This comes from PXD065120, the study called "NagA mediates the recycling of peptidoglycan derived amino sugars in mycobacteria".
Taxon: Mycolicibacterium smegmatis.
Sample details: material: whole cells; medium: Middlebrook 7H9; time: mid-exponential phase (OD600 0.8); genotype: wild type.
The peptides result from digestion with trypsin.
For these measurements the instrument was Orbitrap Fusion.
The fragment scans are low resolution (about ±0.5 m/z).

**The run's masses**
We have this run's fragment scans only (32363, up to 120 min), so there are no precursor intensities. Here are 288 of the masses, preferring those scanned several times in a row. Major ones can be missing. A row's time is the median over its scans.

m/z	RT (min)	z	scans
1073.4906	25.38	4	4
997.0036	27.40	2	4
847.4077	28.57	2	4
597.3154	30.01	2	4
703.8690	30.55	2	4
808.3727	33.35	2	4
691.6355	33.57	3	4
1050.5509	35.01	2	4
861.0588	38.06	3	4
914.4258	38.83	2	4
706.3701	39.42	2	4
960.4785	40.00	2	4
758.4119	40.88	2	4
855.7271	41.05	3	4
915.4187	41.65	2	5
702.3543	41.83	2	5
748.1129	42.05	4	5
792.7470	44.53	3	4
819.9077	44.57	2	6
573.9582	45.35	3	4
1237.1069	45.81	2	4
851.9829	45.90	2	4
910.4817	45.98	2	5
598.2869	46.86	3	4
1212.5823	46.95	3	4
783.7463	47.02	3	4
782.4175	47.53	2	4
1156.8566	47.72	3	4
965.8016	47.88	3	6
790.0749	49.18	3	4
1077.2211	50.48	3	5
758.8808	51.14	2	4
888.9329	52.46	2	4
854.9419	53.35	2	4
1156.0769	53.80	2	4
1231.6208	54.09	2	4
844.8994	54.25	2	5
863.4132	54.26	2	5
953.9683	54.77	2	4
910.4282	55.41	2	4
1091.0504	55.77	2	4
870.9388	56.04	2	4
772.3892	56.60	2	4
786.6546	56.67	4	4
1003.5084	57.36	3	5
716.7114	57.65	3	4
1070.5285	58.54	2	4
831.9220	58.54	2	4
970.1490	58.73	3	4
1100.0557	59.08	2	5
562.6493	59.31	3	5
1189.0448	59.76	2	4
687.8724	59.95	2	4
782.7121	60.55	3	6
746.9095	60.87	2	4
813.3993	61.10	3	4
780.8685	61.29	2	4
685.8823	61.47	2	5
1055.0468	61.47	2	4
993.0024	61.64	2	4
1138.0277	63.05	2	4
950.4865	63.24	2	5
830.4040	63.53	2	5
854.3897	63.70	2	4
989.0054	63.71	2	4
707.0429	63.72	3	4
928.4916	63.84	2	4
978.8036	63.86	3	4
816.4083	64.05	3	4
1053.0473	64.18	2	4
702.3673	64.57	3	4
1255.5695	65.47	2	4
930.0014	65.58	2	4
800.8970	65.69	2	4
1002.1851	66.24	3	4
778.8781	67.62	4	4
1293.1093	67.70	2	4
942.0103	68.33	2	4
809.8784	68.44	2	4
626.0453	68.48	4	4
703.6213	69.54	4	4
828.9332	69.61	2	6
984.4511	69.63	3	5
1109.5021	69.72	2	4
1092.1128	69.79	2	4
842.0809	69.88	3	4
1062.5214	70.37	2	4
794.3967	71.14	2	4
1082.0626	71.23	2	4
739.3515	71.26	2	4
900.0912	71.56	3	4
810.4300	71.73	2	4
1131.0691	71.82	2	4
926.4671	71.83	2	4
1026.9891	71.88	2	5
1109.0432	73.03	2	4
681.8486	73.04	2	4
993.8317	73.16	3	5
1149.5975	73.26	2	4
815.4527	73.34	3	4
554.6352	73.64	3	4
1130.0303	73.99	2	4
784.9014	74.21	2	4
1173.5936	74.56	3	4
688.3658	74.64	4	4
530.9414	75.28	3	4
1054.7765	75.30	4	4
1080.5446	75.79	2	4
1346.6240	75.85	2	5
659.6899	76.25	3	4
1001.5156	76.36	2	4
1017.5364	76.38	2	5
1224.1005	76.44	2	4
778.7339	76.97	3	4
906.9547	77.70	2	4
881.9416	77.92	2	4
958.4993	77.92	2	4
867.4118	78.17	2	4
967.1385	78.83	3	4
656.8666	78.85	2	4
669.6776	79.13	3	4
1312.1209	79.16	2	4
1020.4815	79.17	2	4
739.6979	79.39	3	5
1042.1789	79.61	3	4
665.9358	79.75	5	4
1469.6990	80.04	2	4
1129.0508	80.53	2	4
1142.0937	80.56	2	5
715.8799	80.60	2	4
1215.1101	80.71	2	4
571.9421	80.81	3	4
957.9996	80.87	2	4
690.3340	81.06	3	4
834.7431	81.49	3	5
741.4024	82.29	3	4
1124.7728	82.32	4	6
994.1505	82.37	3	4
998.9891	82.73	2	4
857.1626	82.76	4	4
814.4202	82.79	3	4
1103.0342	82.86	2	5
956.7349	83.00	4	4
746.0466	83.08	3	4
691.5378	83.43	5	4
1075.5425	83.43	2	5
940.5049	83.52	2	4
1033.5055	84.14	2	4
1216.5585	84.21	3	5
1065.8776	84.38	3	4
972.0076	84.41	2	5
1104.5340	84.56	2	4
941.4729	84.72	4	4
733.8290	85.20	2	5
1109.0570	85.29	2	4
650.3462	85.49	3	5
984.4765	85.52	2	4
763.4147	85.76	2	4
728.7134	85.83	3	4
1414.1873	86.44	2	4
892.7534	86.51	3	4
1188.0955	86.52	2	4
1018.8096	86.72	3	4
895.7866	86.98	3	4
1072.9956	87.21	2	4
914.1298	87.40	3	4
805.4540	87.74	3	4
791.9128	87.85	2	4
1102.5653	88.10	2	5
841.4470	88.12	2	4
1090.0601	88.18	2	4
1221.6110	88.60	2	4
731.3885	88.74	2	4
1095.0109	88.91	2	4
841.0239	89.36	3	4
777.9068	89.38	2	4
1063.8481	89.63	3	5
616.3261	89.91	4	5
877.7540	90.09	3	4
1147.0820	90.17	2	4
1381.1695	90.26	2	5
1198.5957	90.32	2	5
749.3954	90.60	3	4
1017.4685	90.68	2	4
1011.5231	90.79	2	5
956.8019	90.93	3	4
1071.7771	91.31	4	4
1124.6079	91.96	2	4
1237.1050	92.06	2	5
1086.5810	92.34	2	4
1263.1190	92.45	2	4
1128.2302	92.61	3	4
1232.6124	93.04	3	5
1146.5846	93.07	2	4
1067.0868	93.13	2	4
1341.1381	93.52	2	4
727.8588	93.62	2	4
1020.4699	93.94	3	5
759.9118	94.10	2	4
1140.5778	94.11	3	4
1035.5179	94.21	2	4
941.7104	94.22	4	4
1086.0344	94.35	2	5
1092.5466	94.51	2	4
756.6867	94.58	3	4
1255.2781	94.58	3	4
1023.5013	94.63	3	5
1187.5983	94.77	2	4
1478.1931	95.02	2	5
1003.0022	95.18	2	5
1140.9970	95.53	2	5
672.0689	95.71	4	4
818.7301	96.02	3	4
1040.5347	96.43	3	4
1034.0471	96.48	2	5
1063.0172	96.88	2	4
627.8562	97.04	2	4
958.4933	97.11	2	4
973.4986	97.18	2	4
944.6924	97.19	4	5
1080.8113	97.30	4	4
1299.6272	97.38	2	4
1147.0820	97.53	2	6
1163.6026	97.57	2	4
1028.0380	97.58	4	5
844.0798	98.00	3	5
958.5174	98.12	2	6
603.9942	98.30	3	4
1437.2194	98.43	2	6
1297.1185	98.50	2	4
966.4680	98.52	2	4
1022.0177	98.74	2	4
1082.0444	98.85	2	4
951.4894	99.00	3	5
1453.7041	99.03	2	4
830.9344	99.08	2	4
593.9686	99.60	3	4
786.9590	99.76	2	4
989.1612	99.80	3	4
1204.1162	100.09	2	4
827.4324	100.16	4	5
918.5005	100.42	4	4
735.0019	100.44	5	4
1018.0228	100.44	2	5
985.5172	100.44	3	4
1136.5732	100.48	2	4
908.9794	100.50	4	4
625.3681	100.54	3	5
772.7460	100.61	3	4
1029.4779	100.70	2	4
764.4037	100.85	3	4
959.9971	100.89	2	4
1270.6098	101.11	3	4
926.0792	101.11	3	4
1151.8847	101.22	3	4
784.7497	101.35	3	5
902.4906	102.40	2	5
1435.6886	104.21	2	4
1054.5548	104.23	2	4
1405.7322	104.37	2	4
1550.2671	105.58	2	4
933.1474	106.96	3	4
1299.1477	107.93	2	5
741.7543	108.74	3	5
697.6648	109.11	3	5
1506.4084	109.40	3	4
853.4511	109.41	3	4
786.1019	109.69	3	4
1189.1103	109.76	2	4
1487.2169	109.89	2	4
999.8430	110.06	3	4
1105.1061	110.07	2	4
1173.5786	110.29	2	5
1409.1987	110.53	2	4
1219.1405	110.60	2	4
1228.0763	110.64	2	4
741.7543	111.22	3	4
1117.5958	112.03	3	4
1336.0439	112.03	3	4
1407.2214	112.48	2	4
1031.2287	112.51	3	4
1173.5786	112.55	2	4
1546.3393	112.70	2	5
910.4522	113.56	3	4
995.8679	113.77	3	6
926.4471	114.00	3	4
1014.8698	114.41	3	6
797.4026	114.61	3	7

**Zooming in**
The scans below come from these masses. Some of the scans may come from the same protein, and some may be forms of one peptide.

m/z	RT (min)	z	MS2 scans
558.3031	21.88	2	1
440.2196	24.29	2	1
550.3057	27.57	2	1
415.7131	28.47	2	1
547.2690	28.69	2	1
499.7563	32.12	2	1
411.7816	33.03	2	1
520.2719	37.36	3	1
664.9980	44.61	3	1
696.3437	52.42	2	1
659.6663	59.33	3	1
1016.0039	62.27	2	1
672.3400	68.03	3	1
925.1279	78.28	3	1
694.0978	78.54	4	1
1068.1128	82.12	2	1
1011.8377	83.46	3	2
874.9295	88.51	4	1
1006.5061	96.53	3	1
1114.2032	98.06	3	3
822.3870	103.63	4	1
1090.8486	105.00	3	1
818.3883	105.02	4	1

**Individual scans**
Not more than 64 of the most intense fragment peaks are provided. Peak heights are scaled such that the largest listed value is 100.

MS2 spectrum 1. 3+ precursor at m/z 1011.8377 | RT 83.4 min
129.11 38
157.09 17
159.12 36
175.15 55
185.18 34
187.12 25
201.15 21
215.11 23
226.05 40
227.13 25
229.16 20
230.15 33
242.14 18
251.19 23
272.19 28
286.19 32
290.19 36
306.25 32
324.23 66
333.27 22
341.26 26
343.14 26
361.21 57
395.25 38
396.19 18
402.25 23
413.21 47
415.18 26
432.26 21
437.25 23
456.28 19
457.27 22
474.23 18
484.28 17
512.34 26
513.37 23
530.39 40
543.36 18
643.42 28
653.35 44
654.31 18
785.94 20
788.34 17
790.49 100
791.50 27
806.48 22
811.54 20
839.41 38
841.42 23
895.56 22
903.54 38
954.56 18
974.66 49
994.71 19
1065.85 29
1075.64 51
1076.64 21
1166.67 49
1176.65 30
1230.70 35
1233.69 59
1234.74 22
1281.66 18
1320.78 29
Ions assigned: 175.15 [y1+] | 402.25 [y3+] | 806.48 [y7+] | 1230.70 [y11+] | 785.94 [y14++] | 187.12 [b2+] | 324.23 [b3+] | 437.25 [b4+] | 653.35 [b6+] | 839.41 [b7+] | 157.09 [y1-H2O+] | 1176.65 [b22-H2O++] | 159.12 [immonium W] | 654.31 [b6+ 13C]
Assignment: SVHLTDWPEADVLPKDPDLVAAM(+15.99)DQVR (0.90)

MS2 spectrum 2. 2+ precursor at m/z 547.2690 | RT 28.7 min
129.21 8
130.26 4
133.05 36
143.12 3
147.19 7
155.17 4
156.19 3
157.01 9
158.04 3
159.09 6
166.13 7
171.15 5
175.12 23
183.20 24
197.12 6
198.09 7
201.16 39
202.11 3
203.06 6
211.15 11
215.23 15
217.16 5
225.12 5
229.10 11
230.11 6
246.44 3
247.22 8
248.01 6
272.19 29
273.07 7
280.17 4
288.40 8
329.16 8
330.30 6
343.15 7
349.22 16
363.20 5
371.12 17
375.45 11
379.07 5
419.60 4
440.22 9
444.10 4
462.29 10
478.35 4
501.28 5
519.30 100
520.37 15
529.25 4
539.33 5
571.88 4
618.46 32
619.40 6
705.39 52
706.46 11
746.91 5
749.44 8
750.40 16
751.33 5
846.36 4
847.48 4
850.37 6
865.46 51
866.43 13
Ions assigned: 175.12 [y1+] | 288.40 [y2+] | 375.45 [y3+] | 462.29 [y4+] | 519.30 [y5+] | 618.46 [y6+] | 705.39 [y7+] | 865.46 [y8+] | 229.10 [b2+] | 501.28 [y5-H2O+] | 847.48 [y8-H2O+] | 211.15 [b2-H2O+] | 371.12 [b3-H2O+] | 201.16 [a2+] | 520.37 [y5+ 13C] | 619.40 [y6+ 13C] | 706.46 [y7+ 13C] | 866.43 [y8+ 13C]
Assignment: EVC(+57.02)SVGSSLR (0.99)

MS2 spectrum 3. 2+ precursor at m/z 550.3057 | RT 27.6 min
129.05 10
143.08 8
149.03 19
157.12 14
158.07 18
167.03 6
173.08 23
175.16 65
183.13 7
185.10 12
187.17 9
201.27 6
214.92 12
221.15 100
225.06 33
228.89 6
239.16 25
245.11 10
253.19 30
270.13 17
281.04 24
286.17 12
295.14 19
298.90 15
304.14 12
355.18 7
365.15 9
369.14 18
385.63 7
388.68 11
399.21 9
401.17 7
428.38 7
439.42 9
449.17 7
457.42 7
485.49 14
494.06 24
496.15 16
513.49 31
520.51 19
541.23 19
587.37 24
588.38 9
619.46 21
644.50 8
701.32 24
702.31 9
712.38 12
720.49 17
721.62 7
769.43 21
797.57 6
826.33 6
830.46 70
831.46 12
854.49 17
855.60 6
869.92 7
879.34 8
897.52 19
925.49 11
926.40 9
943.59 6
Ions assigned: 175.16 [y1+] | 513.49 [y5+] | 644.50 [y6+] | 701.32 [y7+] | 830.46 [y8+] | 494.06 [y9++] | 270.13 [b2+] | 587.37 [b5+] | 797.57 [b7+] | 854.49 [b8+] | 925.49 [b9+] | 157.12 [y1-H2O+] | 286.17 [y3-NH3+] | 253.19 [b2-NH3+] | 428.38 [a4+] | 769.43 [a7+] | 897.52 [a9+] | 541.23 [precursor-H2O++] | 588.38 [b5+ 13C] | 702.31 [y7+ 13C] | 831.46 [y8+ 13C] | 855.60 [b8+ 13C]
Assignment: LREGMPIGAR (0.99)

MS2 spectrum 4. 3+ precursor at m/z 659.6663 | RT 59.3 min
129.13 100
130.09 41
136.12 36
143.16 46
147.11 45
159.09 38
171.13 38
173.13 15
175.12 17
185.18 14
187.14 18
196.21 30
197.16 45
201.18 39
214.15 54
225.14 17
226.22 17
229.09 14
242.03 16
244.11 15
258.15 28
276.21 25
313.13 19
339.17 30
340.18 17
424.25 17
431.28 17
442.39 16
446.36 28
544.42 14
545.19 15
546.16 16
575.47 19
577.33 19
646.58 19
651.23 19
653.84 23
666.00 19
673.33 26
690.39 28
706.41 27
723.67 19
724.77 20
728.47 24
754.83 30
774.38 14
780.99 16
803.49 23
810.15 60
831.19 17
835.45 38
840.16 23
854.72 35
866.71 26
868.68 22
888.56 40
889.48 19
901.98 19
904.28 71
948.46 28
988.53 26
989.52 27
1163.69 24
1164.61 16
Ions assigned: 147.11 [y1+] | 276.21 [y2+] | 446.36 [y4+] | 577.33 [y5+] | 706.41 [y6+] | 835.45 [y7+] | 948.46 [y8+] | 1163.69 [y10+] | 646.58 [y11++] | 868.68 [y15++] | 129.13 [y1-H2O+] | 258.15 [y2-H2O+] | 225.14 [b2-NH3+] | 339.17 [b3-H2O+] | 214.15 [a2+] | 442.39 [b8-H2O++ or a4+] | 653.84 [precursor-H2O+++] | 1164.61 [y10+ 13C]
Assignment: QLDITDKSQIEEMGIEK (0.99)

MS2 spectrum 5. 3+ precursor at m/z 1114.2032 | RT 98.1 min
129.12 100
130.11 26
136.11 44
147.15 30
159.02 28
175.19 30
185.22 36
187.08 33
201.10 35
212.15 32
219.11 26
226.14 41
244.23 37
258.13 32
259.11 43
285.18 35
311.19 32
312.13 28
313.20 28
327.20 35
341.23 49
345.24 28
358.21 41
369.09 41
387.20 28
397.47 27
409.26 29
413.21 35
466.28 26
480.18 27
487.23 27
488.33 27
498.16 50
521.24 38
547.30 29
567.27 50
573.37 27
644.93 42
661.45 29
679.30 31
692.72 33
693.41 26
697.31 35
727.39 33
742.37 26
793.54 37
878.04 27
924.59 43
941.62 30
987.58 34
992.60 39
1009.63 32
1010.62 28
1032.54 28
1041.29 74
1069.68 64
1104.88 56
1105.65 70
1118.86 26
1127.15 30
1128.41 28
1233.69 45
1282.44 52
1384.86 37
Ions assigned: 147.15 [y1+] | 409.26 [y3+] | 466.28 [y4+] | 567.27 [y5+] | 793.54 [y7+] | 397.47 [y7++] | 987.58 [y9+] | 1384.86 [y12+] | 992.60 [y18++] | 1041.29 [y19++] | 1069.68 [y20++] | 1127.15 [y21++] | 1282.44 [y23++] | 187.08 [b2+] | 258.13 [b3+] | 387.20 [b4+] | 679.30 [b6+] | 129.12 [y1-H2O+] | 159.02 [a2+] | 488.33 [a5+] | 136.11 [immonium Y]
Assignment: EGAEEYVFYDGPPFANGLPHYGHLLTGYVK (0.99)

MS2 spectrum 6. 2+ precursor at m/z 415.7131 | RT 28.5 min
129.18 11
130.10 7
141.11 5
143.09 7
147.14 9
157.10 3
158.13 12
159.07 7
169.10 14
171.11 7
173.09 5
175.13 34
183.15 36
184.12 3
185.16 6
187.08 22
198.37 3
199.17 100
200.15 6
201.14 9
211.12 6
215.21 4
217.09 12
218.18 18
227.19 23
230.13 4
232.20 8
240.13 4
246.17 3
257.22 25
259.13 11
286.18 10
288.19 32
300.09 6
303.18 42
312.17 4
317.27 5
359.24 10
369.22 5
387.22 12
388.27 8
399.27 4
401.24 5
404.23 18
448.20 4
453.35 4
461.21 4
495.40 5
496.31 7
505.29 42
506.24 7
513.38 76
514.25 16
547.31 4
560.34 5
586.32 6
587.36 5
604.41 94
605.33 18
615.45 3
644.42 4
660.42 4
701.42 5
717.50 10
Compared with scan 3, this peptide measures about 269.19 Da lighter. The peaks in common include scan 3's y1+, y5+, y6+ and y7+.
Ions assigned: 175.13 [y1+] | 246.17 [y2+] | 303.18 [y3+] | 513.38 [y5+] | 257.22 [y5++] | 644.42 [y6+] | 701.42 [y7+] | 187.08 [b2+] | 157.10 [y1-H2O+] | 158.13 [y1-NH3+] | 286.18 [y3-NH3+] | 399.27 [y4-NH3+] | 496.31 [y5-NH3+] | 169.10 [b2-H2O+] | 300.09 [b3-H2O+] | 387.22 [a4+] | 514.25 [y5+ 13C]
Assignment: EGMPIGAR (0.99)

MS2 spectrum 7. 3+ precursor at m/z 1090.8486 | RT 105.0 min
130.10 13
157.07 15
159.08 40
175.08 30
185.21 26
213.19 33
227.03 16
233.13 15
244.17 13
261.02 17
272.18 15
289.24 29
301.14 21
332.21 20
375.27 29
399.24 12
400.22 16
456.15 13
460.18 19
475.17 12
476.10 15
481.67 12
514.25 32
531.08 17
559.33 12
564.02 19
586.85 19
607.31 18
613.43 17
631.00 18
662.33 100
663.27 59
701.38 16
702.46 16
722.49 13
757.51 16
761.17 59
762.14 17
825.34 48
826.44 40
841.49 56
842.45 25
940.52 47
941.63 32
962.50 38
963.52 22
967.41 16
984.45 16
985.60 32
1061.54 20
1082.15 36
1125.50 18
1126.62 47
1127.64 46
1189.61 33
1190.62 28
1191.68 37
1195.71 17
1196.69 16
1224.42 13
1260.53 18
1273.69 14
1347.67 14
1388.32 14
Ions assigned: 175.08 [y1+] | 289.24 [y2+] | 662.33 [y5+] | 825.34 [y6+] | 962.50 [y7+] | 481.67 [y7++] | 1061.54 [y8+] | 1189.61 [y9+] | 1260.53 [y10+] | 631.00 [y10++] | 761.17 [y12++] | 399.24 [b3+] | 514.25 [b4+] | 613.43 [b5+] | 841.49 [b7+] | 940.52 [b8+] | 1126.62 [b9+] | 564.02 [b9++] | 1273.69 [b10+] | 157.07 [y1-H2O+] | 272.18 [y2-NH3+] | 400.22 [y3-H2O+] | 159.08 [immonium W] | 842.45 [b7+ 13C] | 941.63 [b8+ 13C] | 963.52 [y7+ 13C] | 1190.62 [y9+ 13C]
Assignment: RIEDVLDVWFDSGSMPYAQVHYPFENR (0.99)

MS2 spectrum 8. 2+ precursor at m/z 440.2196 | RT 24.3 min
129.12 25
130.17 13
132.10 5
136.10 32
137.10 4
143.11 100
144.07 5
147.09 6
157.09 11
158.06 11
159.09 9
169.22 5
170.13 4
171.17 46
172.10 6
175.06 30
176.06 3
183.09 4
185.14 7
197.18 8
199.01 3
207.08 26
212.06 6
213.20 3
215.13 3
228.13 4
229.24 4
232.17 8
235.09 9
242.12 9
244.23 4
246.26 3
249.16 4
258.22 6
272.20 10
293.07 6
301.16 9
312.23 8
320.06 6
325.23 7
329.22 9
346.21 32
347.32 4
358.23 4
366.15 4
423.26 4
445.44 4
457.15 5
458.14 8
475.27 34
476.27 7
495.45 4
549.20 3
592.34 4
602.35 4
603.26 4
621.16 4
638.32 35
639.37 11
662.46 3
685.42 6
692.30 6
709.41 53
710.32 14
Ions assigned: 175.06 [y1+] | 346.21 [y3+] | 475.27 [y4+] | 638.32 [y5+] | 709.41 [y6+] | 171.17 [b2+] | 242.12 [b3+] | 157.09 [y1-H2O+] | 272.20 [y2-NH3+] | 329.22 [y3-NH3+] | 692.30 [y6-NH3+] | 143.11 [a2+] | 136.10 [immonium Y] | 476.27 [y4+ 13C] | 639.37 [y5+ 13C] | 710.32 [y6+ 13C]
Assignment: GLAYEGNR (0.99)

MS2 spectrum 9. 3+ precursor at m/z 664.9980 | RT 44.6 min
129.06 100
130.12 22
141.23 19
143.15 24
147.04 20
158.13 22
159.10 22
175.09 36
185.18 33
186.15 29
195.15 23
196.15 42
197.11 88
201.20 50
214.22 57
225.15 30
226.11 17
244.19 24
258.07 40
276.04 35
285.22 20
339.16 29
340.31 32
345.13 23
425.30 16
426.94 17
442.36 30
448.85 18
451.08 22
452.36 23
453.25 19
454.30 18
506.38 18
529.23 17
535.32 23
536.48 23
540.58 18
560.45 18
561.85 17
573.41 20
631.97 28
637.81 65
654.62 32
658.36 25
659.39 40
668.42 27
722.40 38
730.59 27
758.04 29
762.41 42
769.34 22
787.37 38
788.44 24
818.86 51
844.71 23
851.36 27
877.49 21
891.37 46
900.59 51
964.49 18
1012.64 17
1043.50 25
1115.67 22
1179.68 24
Relative to scan 4, this peptide measures about 16.00 Da heavier. The peaks in common include that scan's y1+ and y2+. Shifted by that mass, divided by the ion's charge: that scan's y6+ to 722.40, y7+ to 851.36, y8+ to 964.49, y10+ to 1179.68, y11++ to 654.62.
Ions assigned: 147.04 [y1+] | 276.04 [y2+] | 195.15 [y3++] | 722.40 [y6+] | 851.36 [y7+] | 964.49 [y8+] | 1179.68 [y10+] | 654.62 [y11++] | 762.41 [y13++] | 818.86 [y14++] | 129.06 [y1-H2O+] | 225.15 [b2-NH3+] | 339.16 [b3-H2O+] | 668.42 [b6-H2O+] | 506.38 [b9-H2O++] | 214.22 [a2+] | 658.36 [a6+] | 442.36 [b8-H2O++ or a4+] | 659.39 [precursor-H2O+++]
Assignment: QLDITDKSQIEEM(+15.99)GIEK (0.99)

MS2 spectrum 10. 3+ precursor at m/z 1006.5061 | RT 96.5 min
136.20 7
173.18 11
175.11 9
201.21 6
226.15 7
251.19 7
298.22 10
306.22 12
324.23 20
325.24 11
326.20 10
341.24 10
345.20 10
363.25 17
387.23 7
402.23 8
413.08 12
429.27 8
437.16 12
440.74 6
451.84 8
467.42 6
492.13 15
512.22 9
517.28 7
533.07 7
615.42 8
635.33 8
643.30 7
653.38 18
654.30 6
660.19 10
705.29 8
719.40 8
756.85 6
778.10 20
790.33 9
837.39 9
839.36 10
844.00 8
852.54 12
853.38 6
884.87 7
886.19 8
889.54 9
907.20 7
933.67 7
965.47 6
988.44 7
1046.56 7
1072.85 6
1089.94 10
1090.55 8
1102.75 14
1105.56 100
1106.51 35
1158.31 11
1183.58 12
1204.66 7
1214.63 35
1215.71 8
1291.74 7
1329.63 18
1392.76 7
Relative to scan 1, this peptide measures about 15.99 Da lighter. Shared peaks include that scan's b3+, b4+, b6+, b7+, y1+ and y3+. Moved by the same mass, divided by the ion's charge: that scan's y7+ to 790.33, y11+ to 1214.63, y14++ to 778.10.
Ions assigned: 175.11 [y1+] | 402.23 [y3+] | 517.28 [y4+] | 719.40 [y6+] | 790.33 [y7+] | 889.54 [y8+] | 1214.63 [y11+] | 1329.63 [y12+] | 778.10 [y14++] | 1089.94 [y20++] | 1183.58 [y21++] | 324.23 [b3+] | 437.16 [b4+] | 653.38 [b6+] | 839.36 [b7+] | 306.22 [b3-H2O+] | 635.33 [b6-H2O+] | 1105.56 [b20-H2O++] | 654.30 [b6+ 13C] | 1215.71 [y11+ 13C]
Assignment: SVHLTDWPEADVLPKDPDLVAAMDQVR (0.99)

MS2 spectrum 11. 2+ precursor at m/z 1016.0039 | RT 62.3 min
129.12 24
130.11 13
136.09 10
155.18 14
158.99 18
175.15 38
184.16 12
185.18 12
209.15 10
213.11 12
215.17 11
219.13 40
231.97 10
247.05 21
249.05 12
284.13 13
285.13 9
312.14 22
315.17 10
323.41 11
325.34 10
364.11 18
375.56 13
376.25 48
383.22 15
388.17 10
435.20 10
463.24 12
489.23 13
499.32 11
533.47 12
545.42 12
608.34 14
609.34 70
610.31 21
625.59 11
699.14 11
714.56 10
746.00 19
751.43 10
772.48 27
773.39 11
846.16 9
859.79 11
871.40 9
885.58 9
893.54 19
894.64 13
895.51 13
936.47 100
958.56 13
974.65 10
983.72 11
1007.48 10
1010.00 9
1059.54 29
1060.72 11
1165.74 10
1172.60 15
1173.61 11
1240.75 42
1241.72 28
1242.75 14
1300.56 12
Ions assigned: 383.22 [y3+] | 609.34 [y5+] | 772.48 [y6+] | 958.56 [y7+] | 1059.54 [y8+] | 1172.60 [y9+] | 1300.56 [y10+] | 247.05 [b2+] | 376.25 [b3+] | 489.23 [b4+] | 129.12 [y1-H2O+] | 219.13 [a2+] | 136.09 [immonium Y] | 158.99 [immonium W] | 610.31 [y5+ 13C] | 773.39 [y6+ 13C] | 1060.72 [y8+ 13C] | 1173.61 [y9+ 13C]
Assignment: M(+15.99)VELNQQITWYPEHVK (0.99)

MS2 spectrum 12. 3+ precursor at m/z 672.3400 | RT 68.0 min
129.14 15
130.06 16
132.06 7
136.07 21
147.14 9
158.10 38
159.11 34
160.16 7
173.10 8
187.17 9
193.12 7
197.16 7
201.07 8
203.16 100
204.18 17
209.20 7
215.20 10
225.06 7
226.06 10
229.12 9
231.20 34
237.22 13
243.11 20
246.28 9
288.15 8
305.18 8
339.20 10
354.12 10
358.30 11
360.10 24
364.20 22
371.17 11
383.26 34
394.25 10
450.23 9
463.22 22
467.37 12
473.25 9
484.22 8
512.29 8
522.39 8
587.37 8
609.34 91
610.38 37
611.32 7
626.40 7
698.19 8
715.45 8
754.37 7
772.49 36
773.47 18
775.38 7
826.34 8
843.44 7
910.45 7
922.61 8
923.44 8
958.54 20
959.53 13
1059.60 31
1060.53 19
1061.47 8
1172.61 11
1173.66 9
Against scan 11, the neutral mass is about 16.00 Da lighter. Shared peaks include scan 11's y3+, y5+, y6+, y7+, y8+ and y9+. Shifted by that mass: that scan's b2+ to 231.20, b3+ to 360.10, b4+ to 473.25.
Ions assigned: 147.14 [y1+] | 246.28 [y2+] | 383.26 [y3+] | 512.29 [y4+] | 609.34 [y5+] | 305.18 [y5++] | 772.49 [y6+] | 958.54 [y7+] | 1059.60 [y8+] | 354.12 [y8+++] | 1172.61 [y9+] | 231.20 [b2+] | 360.10 [b3+] | 473.25 [b4+] | 715.45 [b6+] | 843.44 [b7+] | 129.14 [y1-H2O+] | 130.06 [y1-NH3+] | 754.37 [y6-H2O+] | 826.34 [b7-NH3+] | 203.16 [a2+] | 136.07 [immonium Y] | 159.11 [immonium W] | 610.38 [y5+ 13C] | 773.47 [y6+ 13C] | 959.53 [y7+ 13C] | 1060.53 [y8+ 13C] | 1173.66 [y9+ 13C]
Assignment: MVELNQQITWYPEHVK (0.99)

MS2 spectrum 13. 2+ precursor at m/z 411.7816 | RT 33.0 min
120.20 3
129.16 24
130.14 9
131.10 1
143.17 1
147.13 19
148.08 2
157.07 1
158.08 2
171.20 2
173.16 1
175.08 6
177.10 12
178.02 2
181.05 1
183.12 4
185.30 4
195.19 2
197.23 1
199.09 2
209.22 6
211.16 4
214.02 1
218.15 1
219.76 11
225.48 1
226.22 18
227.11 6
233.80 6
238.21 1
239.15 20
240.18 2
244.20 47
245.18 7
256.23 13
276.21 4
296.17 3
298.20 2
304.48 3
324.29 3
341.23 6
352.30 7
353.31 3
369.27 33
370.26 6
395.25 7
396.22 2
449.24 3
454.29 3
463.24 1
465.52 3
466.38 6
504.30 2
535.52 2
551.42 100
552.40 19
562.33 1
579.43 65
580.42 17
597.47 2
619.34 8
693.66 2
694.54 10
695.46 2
Ions assigned: 147.13 [y1+] | 244.20 [y2+] | 454.29 [y4+] | 256.23 [b2+] | 369.27 [b3+] | 466.38 [b4+] | 579.43 [b5+] | 129.16 [y1-H2O+] | 226.22 [y2-H2O+] | 239.15 [b2-NH3+] | 352.30 [b3-NH3+] | 449.24 [b4-NH3+] | 341.23 [a3+] | 551.42 [a5+] | 370.26 [b3+ 13C] | 580.42 [b5+ 13C]
Assignment: VRLPLPK (0.99)

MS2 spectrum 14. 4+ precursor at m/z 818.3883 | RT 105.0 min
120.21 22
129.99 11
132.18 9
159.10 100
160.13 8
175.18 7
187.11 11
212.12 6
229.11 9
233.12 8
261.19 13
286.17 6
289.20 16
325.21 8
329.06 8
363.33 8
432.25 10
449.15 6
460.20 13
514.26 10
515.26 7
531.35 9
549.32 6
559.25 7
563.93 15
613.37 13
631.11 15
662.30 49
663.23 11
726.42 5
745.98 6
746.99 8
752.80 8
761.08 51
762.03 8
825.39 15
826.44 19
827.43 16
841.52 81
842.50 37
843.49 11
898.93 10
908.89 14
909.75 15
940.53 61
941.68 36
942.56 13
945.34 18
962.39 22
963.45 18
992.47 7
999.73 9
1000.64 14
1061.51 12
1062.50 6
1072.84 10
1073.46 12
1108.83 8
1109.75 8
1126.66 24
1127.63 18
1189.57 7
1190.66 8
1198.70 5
Same neutral mass as scan 7, at another charge and at about the same time. Recurring here: that scan's y2+, y5+, y6+, y7+, y8+, y9+, y10++ and y12++.
Ions assigned: 175.18 [y1+] | 289.20 [y2+] | 662.30 [y5+] | 825.39 [y6+] | 962.39 [y7+] | 1061.51 [y8+] | 531.35 [y8++] | 1189.57 [y9+] | 631.11 [y10++] | 761.08 [y12++] | 826.44 [y13++] | 999.73 [y17++] | 1073.46 [y18++] | 514.26 [b4+] | 613.37 [b5+] | 726.42 [b6+] | 841.52 [b7+] | 940.53 [b8+] | 1126.66 [b9+] | 563.93 [b9++] | 120.21 [immonium F] | 159.10 [immonium W] | 663.23 [y5+ 13C] | 842.50 [b7+ 13C] | 941.68 [b8+ 13C] | 963.45 [y7+ 13C] | 1062.50 [y8+ 13C] | 1127.63 [b9+ 13C]
Assignment: RIEDVLDVWFDSGSMPYAQVHYPFENR (0.99)

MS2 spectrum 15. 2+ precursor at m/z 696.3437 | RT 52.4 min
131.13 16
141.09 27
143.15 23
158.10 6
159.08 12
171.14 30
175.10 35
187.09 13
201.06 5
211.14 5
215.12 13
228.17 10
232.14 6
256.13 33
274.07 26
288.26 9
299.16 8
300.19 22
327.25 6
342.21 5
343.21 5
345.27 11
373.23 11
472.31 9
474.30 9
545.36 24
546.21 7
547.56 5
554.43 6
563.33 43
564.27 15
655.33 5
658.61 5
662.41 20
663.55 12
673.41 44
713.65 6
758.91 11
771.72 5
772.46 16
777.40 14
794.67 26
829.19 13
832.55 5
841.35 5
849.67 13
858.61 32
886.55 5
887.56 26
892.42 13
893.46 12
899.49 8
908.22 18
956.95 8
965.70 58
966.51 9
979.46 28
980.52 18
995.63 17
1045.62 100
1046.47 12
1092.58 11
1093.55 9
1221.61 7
Ions assigned: 175.10 [y1+] | 232.14 [y2+] | 563.33 [y5+] | 662.41 [y6+] | 777.40 [y7+] | 892.42 [y8+] | 979.46 [y9+] | 1092.58 [y10+] | 1221.61 [y11+] | 171.14 [b2+] | 300.19 [b3+] | 158.10 [y1-NH3+] | 215.12 [y2-NH3+] | 545.36 [y5-H2O+] | 143.15 [a2+] | 472.31 [a5+] | 564.27 [y5+ 13C] | 980.52 [y9+ 13C] | 1093.55 [y10+ 13C]
Assignment: AVELSDDVPAYGR (0.99)

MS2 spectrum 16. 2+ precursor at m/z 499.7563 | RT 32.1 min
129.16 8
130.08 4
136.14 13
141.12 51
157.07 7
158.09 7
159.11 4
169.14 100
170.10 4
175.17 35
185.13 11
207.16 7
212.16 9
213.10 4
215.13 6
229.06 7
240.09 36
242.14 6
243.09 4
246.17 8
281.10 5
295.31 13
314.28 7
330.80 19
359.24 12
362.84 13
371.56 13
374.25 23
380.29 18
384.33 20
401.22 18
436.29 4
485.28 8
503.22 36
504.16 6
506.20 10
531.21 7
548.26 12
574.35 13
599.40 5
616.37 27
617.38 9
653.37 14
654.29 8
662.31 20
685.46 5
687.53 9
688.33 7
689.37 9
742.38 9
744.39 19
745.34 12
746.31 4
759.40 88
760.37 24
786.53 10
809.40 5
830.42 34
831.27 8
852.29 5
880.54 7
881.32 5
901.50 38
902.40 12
Ions assigned: 175.17 [y1+] | 401.22 [y3+] | 548.26 [y4+] | 662.31 [y5+] | 759.40 [y6+] | 380.29 [y6++] | 830.42 [y7+] | 901.50 [y8+] | 169.14 [b2+] | 240.09 [b3+] | 157.07 [y1-H2O+] | 531.21 [y4-NH3+] | 742.38 [y6-NH3+] | 141.12 [a2+] | 212.16 [a3+] | 760.37 [y6+ 13C] | 831.27 [y7+ 13C] | 902.40 [y8+ 13C]
Assignment: PAAPNFPER (0.99)

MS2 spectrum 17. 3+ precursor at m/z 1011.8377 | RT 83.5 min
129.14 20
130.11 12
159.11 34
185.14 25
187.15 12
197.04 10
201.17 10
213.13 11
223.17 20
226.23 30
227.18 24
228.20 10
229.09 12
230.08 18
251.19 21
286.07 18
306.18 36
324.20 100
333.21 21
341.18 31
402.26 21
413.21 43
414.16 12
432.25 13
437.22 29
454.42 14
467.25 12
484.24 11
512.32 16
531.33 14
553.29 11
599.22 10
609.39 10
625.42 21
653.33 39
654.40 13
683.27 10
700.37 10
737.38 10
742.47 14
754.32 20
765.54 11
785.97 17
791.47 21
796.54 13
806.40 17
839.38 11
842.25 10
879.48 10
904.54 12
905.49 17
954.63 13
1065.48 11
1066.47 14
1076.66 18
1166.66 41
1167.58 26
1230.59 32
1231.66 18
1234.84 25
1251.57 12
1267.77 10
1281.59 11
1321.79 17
The same precursor as scan 1 and at about the same time. The peaks in common include scan 1's b3+, b4+, b6+, b7+, y3+, y7+, y11+ and y14++.
Ions assigned: 402.26 [y3+] | 806.40 [y7+] | 905.49 [y8+] | 1230.59 [y11+] | 737.38 [y13++] | 785.97 [y14++] | 700.37 [y19+++] | 187.15 [b2+] | 324.20 [b3+] | 437.22 [b4+] | 653.33 [b6+] | 839.38 [b7+] | 1065.48 [b9+] | 1251.57 [b11+] | 306.18 [b3-H2O+] | 159.11 [immonium W] | 654.40 [b6+ 13C] | 1231.66 [y11+ 13C]
Assignment: SVHLTDWPEADVLPKDPDLVAAM(+15.99)DQVR (0.99)

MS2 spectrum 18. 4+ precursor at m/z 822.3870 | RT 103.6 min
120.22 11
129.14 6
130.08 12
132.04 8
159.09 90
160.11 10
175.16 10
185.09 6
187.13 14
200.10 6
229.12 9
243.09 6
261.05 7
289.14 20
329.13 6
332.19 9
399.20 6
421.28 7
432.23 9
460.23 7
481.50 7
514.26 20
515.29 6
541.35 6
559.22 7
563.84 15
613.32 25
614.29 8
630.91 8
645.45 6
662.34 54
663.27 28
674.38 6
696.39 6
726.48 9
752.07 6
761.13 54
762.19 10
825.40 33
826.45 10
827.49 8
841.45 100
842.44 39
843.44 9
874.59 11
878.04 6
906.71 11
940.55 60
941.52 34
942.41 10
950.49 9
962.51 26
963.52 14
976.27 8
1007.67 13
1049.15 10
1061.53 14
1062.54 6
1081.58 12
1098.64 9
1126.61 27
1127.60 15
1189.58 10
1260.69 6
Relative to scan 14, this peptide measures about 15.99 Da heavier. The peaks in common include scan 14's y2+, y5+, y6+, y7+, y8+, y9+, y10++ and y12++. Moved by the same mass, divided by the ion's charge: scan 14's y17++ to 1007.67.
Ions assigned: 175.16 [y1+] | 289.14 [y2+] | 662.34 [y5+] | 825.40 [y6+] | 962.51 [y7+] | 1061.53 [y8+] | 1189.58 [y9+] | 1260.69 [y10+] | 630.91 [y10++] | 761.13 [y12++] | 878.04 [y14++] | 906.71 [y15++] | 1007.67 [y17++] | 399.20 [b3+] | 200.10 [b3++] | 514.26 [b4+] | 613.32 [b5+] | 726.48 [b6+] | 841.45 [b7+] | 421.28 [b7++] | 940.55 [b8+] | 1126.61 [b9+] | 563.84 [b9++] | 129.14 [a1+] | 1098.64 [a9+] | 120.22 [immonium F] | 159.09 [immonium W] | 515.29 [b4+ 13C] | 614.29 [b5+ 13C] | 663.27 [y5+ 13C] | 826.45 [y6+ 13C] | 842.44 [b7+ 13C] | 941.52 [b8+ 13C] | 963.52 [y7+ 13C] | 1062.54 [y8+ 13C] | 1127.60 [b9+ 13C]
Assignment: RIEDVLDVWFDSGSM(+15.99)PYAQVHYPFENR (0.99)

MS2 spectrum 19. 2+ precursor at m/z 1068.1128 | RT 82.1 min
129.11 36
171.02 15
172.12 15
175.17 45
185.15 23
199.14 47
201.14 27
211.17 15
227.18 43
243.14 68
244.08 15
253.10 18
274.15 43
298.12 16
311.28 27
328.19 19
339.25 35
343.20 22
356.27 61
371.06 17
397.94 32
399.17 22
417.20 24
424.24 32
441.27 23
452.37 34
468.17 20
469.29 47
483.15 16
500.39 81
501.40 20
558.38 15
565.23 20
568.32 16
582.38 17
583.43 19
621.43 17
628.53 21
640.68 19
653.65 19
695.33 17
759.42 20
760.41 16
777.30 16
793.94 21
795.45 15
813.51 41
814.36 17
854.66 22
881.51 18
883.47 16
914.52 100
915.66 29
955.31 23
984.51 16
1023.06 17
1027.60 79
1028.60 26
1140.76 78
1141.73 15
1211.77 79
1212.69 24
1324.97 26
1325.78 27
Ions assigned: 175.17 [y1+] | 274.15 [y2+] | 500.39 [y4+] | 628.53 [y5+] | 813.51 [y7+] | 914.52 [y8+] | 1027.60 [y9+] | 1140.76 [y10+] | 1211.77 [y11+] | 1324.97 [y12+] | 955.31 [y18++] | 227.18 [b2+] | 469.29 [b5+] | 582.38 [b6+] | 795.45 [y7-H2O+] | 452.37 [b5-NH3+] | 199.14 [a2+] | 441.27 [a5+] | 501.40 [y4+ 13C] | 814.36 [y7+ 13C] | 915.66 [y8+ 13C] | 1028.60 [y9+ 13C] | 1141.73 [y10+ 13C] | 1212.69 [y11+ 13C]
Assignment: LINGAINDLALITGQKPEVR (0.99)

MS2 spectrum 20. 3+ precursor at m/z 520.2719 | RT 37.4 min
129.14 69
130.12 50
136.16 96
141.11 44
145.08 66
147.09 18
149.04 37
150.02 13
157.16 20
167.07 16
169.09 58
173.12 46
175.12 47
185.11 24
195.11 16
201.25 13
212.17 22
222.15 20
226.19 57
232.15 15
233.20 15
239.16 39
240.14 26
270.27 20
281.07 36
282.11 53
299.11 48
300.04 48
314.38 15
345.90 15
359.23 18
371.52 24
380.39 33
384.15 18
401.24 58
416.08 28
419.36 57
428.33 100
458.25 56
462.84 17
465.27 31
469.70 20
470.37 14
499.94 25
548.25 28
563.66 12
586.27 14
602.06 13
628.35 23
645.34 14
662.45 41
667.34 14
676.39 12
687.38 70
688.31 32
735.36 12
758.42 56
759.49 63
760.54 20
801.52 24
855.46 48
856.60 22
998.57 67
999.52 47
Relative to scan 16, this peptide measures about 560.30 Da heavier. Recurring here: scan 16's y1+, y3+, y4+, y5+, y6+ and y6++.
Ions assigned: 175.12 [y1+] | 401.24 [y3+] | 201.25 [y3++] | 548.25 [y4+] | 662.45 [y5+] | 759.49 [y6+] | 380.39 [y6++] | 416.08 [y7++] | 998.57 [y9+] | 499.94 [y9++] | 173.12 [b2+] | 628.35 [b12++] | 157.16 [y1-H2O+] | 645.34 [y5-NH3+] | 145.08 [a2+] | 136.16 [immonium Y] | 760.54 [y6+ 13C] | 999.52 [y9+ 13C]
Assignment: TAYPKPAAPNFPER (0.99)

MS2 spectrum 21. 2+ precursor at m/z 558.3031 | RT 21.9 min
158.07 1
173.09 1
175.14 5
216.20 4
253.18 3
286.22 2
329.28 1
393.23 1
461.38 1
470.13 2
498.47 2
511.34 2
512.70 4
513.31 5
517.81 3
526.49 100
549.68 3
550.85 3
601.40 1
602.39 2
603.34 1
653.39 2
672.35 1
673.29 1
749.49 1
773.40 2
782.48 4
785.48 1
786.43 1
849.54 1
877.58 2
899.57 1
Ions assigned: 175.14 [y1+] | 513.31 [y5+] | 253.18 [b2-NH3+]
Assignment: LREGM(+15.99)PIGAR (0.60) / something unlisted (0.40)

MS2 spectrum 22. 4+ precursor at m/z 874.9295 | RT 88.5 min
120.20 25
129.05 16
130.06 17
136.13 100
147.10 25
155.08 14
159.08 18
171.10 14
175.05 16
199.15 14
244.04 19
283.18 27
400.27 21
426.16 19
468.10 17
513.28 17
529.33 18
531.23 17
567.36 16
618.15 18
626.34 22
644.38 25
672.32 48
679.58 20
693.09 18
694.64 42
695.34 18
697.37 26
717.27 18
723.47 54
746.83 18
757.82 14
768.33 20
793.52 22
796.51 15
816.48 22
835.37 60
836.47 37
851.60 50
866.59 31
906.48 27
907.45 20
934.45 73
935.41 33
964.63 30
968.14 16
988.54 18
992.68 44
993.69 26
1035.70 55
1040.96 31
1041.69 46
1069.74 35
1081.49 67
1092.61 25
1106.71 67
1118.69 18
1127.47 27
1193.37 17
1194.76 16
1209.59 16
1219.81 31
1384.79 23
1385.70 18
Against scan 5, this peptide measures about 156.10 Da heavier. Shared peaks include scan 5's y1+, y5+, y7+, y12+, y18++, y19++, y20++ and y21++. Moved by the same mass: scan 5's b6+ to 835.37 (b7+ here).
Ions assigned: 147.10 [y1+] | 567.36 [y5+] | 793.52 [y7+] | 1384.79 [y12+] | 693.09 [y12++] | 992.68 [y18++] | 1040.96 [y19++] | 694.64 [y19+++] | 1069.74 [y20++] | 1127.47 [y21++] | 672.32 [b6+] | 835.37 [b7+] | 934.45 [b8+] | 468.10 [b8++] | 1081.49 [b9+] | 130.06 [y1-NH3+] | 129.05 [a1+ or y1-H2O+] | 644.38 [y11++ or a6+] | 120.20 [immonium F] | 136.13 [immonium Y] | 836.47 [b7+ 13C] | 935.41 [b8+ 13C] | 1385.70 [y12+ 13C]
Assignment: REGAEEYVFYDGPPFANGLPHYGHLLTGYVK (0.90)

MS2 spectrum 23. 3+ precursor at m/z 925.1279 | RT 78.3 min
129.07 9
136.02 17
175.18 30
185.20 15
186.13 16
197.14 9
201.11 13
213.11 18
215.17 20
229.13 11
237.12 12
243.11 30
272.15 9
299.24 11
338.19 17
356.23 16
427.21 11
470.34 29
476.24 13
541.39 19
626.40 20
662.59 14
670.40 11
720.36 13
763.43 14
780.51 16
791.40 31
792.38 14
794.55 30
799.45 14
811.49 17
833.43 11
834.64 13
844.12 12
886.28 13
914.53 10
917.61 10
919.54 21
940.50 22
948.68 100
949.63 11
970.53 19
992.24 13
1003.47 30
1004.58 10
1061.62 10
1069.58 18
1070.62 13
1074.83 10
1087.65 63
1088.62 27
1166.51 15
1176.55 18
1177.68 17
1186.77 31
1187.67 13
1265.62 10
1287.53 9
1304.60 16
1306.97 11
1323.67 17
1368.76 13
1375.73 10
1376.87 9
Ions assigned: 175.18 [y1+] | 626.40 [y5+] | 811.49 [y7+] | 940.50 [y8+] | 1087.65 [y9+] | 1186.77 [y10+] | 1323.67 [y11+] | 662.59 [y11++] | 886.28 [y15++] | 992.24 [y17++] | 476.24 [b4+] | 791.40 [b7+] | 1003.47 [b9+] | 1166.51 [b10+] | 1265.62 [b11+] | 794.55 [b14++] | 844.12 [b15++] | 917.61 [b16++] | 1074.83 [b19++] | 1069.58 [y9-H2O+] | 197.14 [b2-NH3+] | 1304.60 [b12-H2O+] | 186.13 [a2+] | 763.43 [a7+] | 136.02 [immonium Y] | 792.38 [b7+ 13C] | 1004.58 [b9+ 13C] | 1088.62 [y9+ 13C] | 1187.67 [y10+ 13C]
Assignment: GRFDESVPDYVGQHVFEANPQIIR (0.99)

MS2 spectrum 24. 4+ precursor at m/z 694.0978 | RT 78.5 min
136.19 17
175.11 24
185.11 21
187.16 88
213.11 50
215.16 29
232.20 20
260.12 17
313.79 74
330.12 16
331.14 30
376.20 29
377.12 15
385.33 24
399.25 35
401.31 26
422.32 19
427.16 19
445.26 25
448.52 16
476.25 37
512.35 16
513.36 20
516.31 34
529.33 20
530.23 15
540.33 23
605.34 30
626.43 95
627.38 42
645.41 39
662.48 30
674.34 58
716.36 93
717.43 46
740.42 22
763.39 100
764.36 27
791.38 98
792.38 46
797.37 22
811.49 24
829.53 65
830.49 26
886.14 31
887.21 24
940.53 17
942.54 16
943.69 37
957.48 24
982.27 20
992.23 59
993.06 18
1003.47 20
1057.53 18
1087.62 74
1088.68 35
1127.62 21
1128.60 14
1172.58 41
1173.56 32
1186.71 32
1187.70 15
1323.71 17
The same neutral mass as scan 23, in a different charge state and at about the same time. The peaks in common include scan 23's y5+, y7+, y8+, y9+, y10+, y11+, y15++ and y17++.
Ions assigned: 175.11 [y1+] | 401.31 [y3+] | 529.33 [y4+] | 626.43 [y5+] | 313.79 [y5++] | 740.42 [y6+] | 811.49 [y7+] | 940.53 [y8+] | 1087.62 [y9+] | 1186.71 [y10+] | 1323.71 [y11+] | 886.14 [y15++] | 943.69 [y16++] | 992.23 [y17++] | 476.25 [b4+] | 605.34 [b5+] | 791.38 [b7+] | 1003.47 [b9+] | 982.27 [b17++] | 829.53 [b22+++] | 512.35 [y4-NH3+] | 674.34 [b6-H2O+] | 136.19 [immonium Y] | 627.38 [y5+ 13C] | 792.38 [b7+ 13C] | 1088.68 [y9+ 13C] | 1187.70 [y10+ 13C]
Assignment: GRFDESVPDYVGQHVFEANPQIIR (0.99)

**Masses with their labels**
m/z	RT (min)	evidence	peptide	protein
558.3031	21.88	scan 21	LREGM(+15.99)PIGAR (uncertain)	rplE, if the peptide is right
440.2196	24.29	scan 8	GLAYEGNR	ileS
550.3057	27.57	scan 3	LREGMPIGAR	rplE
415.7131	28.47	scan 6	EGMPIGAR	rplE
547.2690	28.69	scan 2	EVC(+57.02)SVGSSLR	ileS
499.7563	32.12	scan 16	PAAPNFPER	ileS
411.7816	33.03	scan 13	VRLPLPK	ileS
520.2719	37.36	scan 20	TAYPKPAAPNFPER	ileS
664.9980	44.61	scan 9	QLDITDKSQIEEM(+15.99)GIEK	ileS
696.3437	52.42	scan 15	AVELSDDVPAYGR	ileS
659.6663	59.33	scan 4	QLDITDKSQIEEMGIEK	ileS
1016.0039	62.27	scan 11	M(+15.99)VELNQQITWYPEHVK	ileS
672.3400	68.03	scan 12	MVELNQQITWYPEHVK	ileS
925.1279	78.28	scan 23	GRFDESVPDYVGQHVFEANPQIIR	ileS
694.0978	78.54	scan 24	GRFDESVPDYVGQHVFEANPQIIR	ileS
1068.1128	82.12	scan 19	LINGAINDLALITGQKPEVR	rplE
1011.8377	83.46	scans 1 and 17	SVHLTDWPEADVLPKDPDLVAAM(+15.99)DQVR	ileS
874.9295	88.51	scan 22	REGAEEYVFYDGPPFANGLPHYGHLLTGYVK	ileS
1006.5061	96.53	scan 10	SVHLTDWPEADVLPKDPDLVAAMDQVR	ileS
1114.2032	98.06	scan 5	EGAEEYVFYDGPPFANGLPHYGHLLTGYVK	ileS
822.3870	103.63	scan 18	RIEDVLDVWFDSGSM(+15.99)PYAQVHYPFENR	ileS
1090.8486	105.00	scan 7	RIEDVLDVWFDSGSMPYAQVHYPFENR	ileS
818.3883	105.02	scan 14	RIEDVLDVWFDSGSMPYAQVHYPFENR	ileS

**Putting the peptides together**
- Scans 1, 2, 4, 5, 7, 8, 9, 10, 11, 12, 13, 14, 15, 16, 17, 18, 20, 22, 23 and 24: 13 peptides of Isoleucine--tRNA ligase (ileS, A0QX46). These scans cover residues 2-15, 36-66, 100-116, 171-178, 355-378, 433-448, 531-557, 791-827, 834-840 and 866-878 of its 1040 residues.
- Scans 3, 6 and 19: 3 peptides of Large ribosomal subunit protein uL5 (rplE, A0QSG1). These scans cover residues 56-75 and 86-95 of its 187 residues. Scan 21 may belong here too.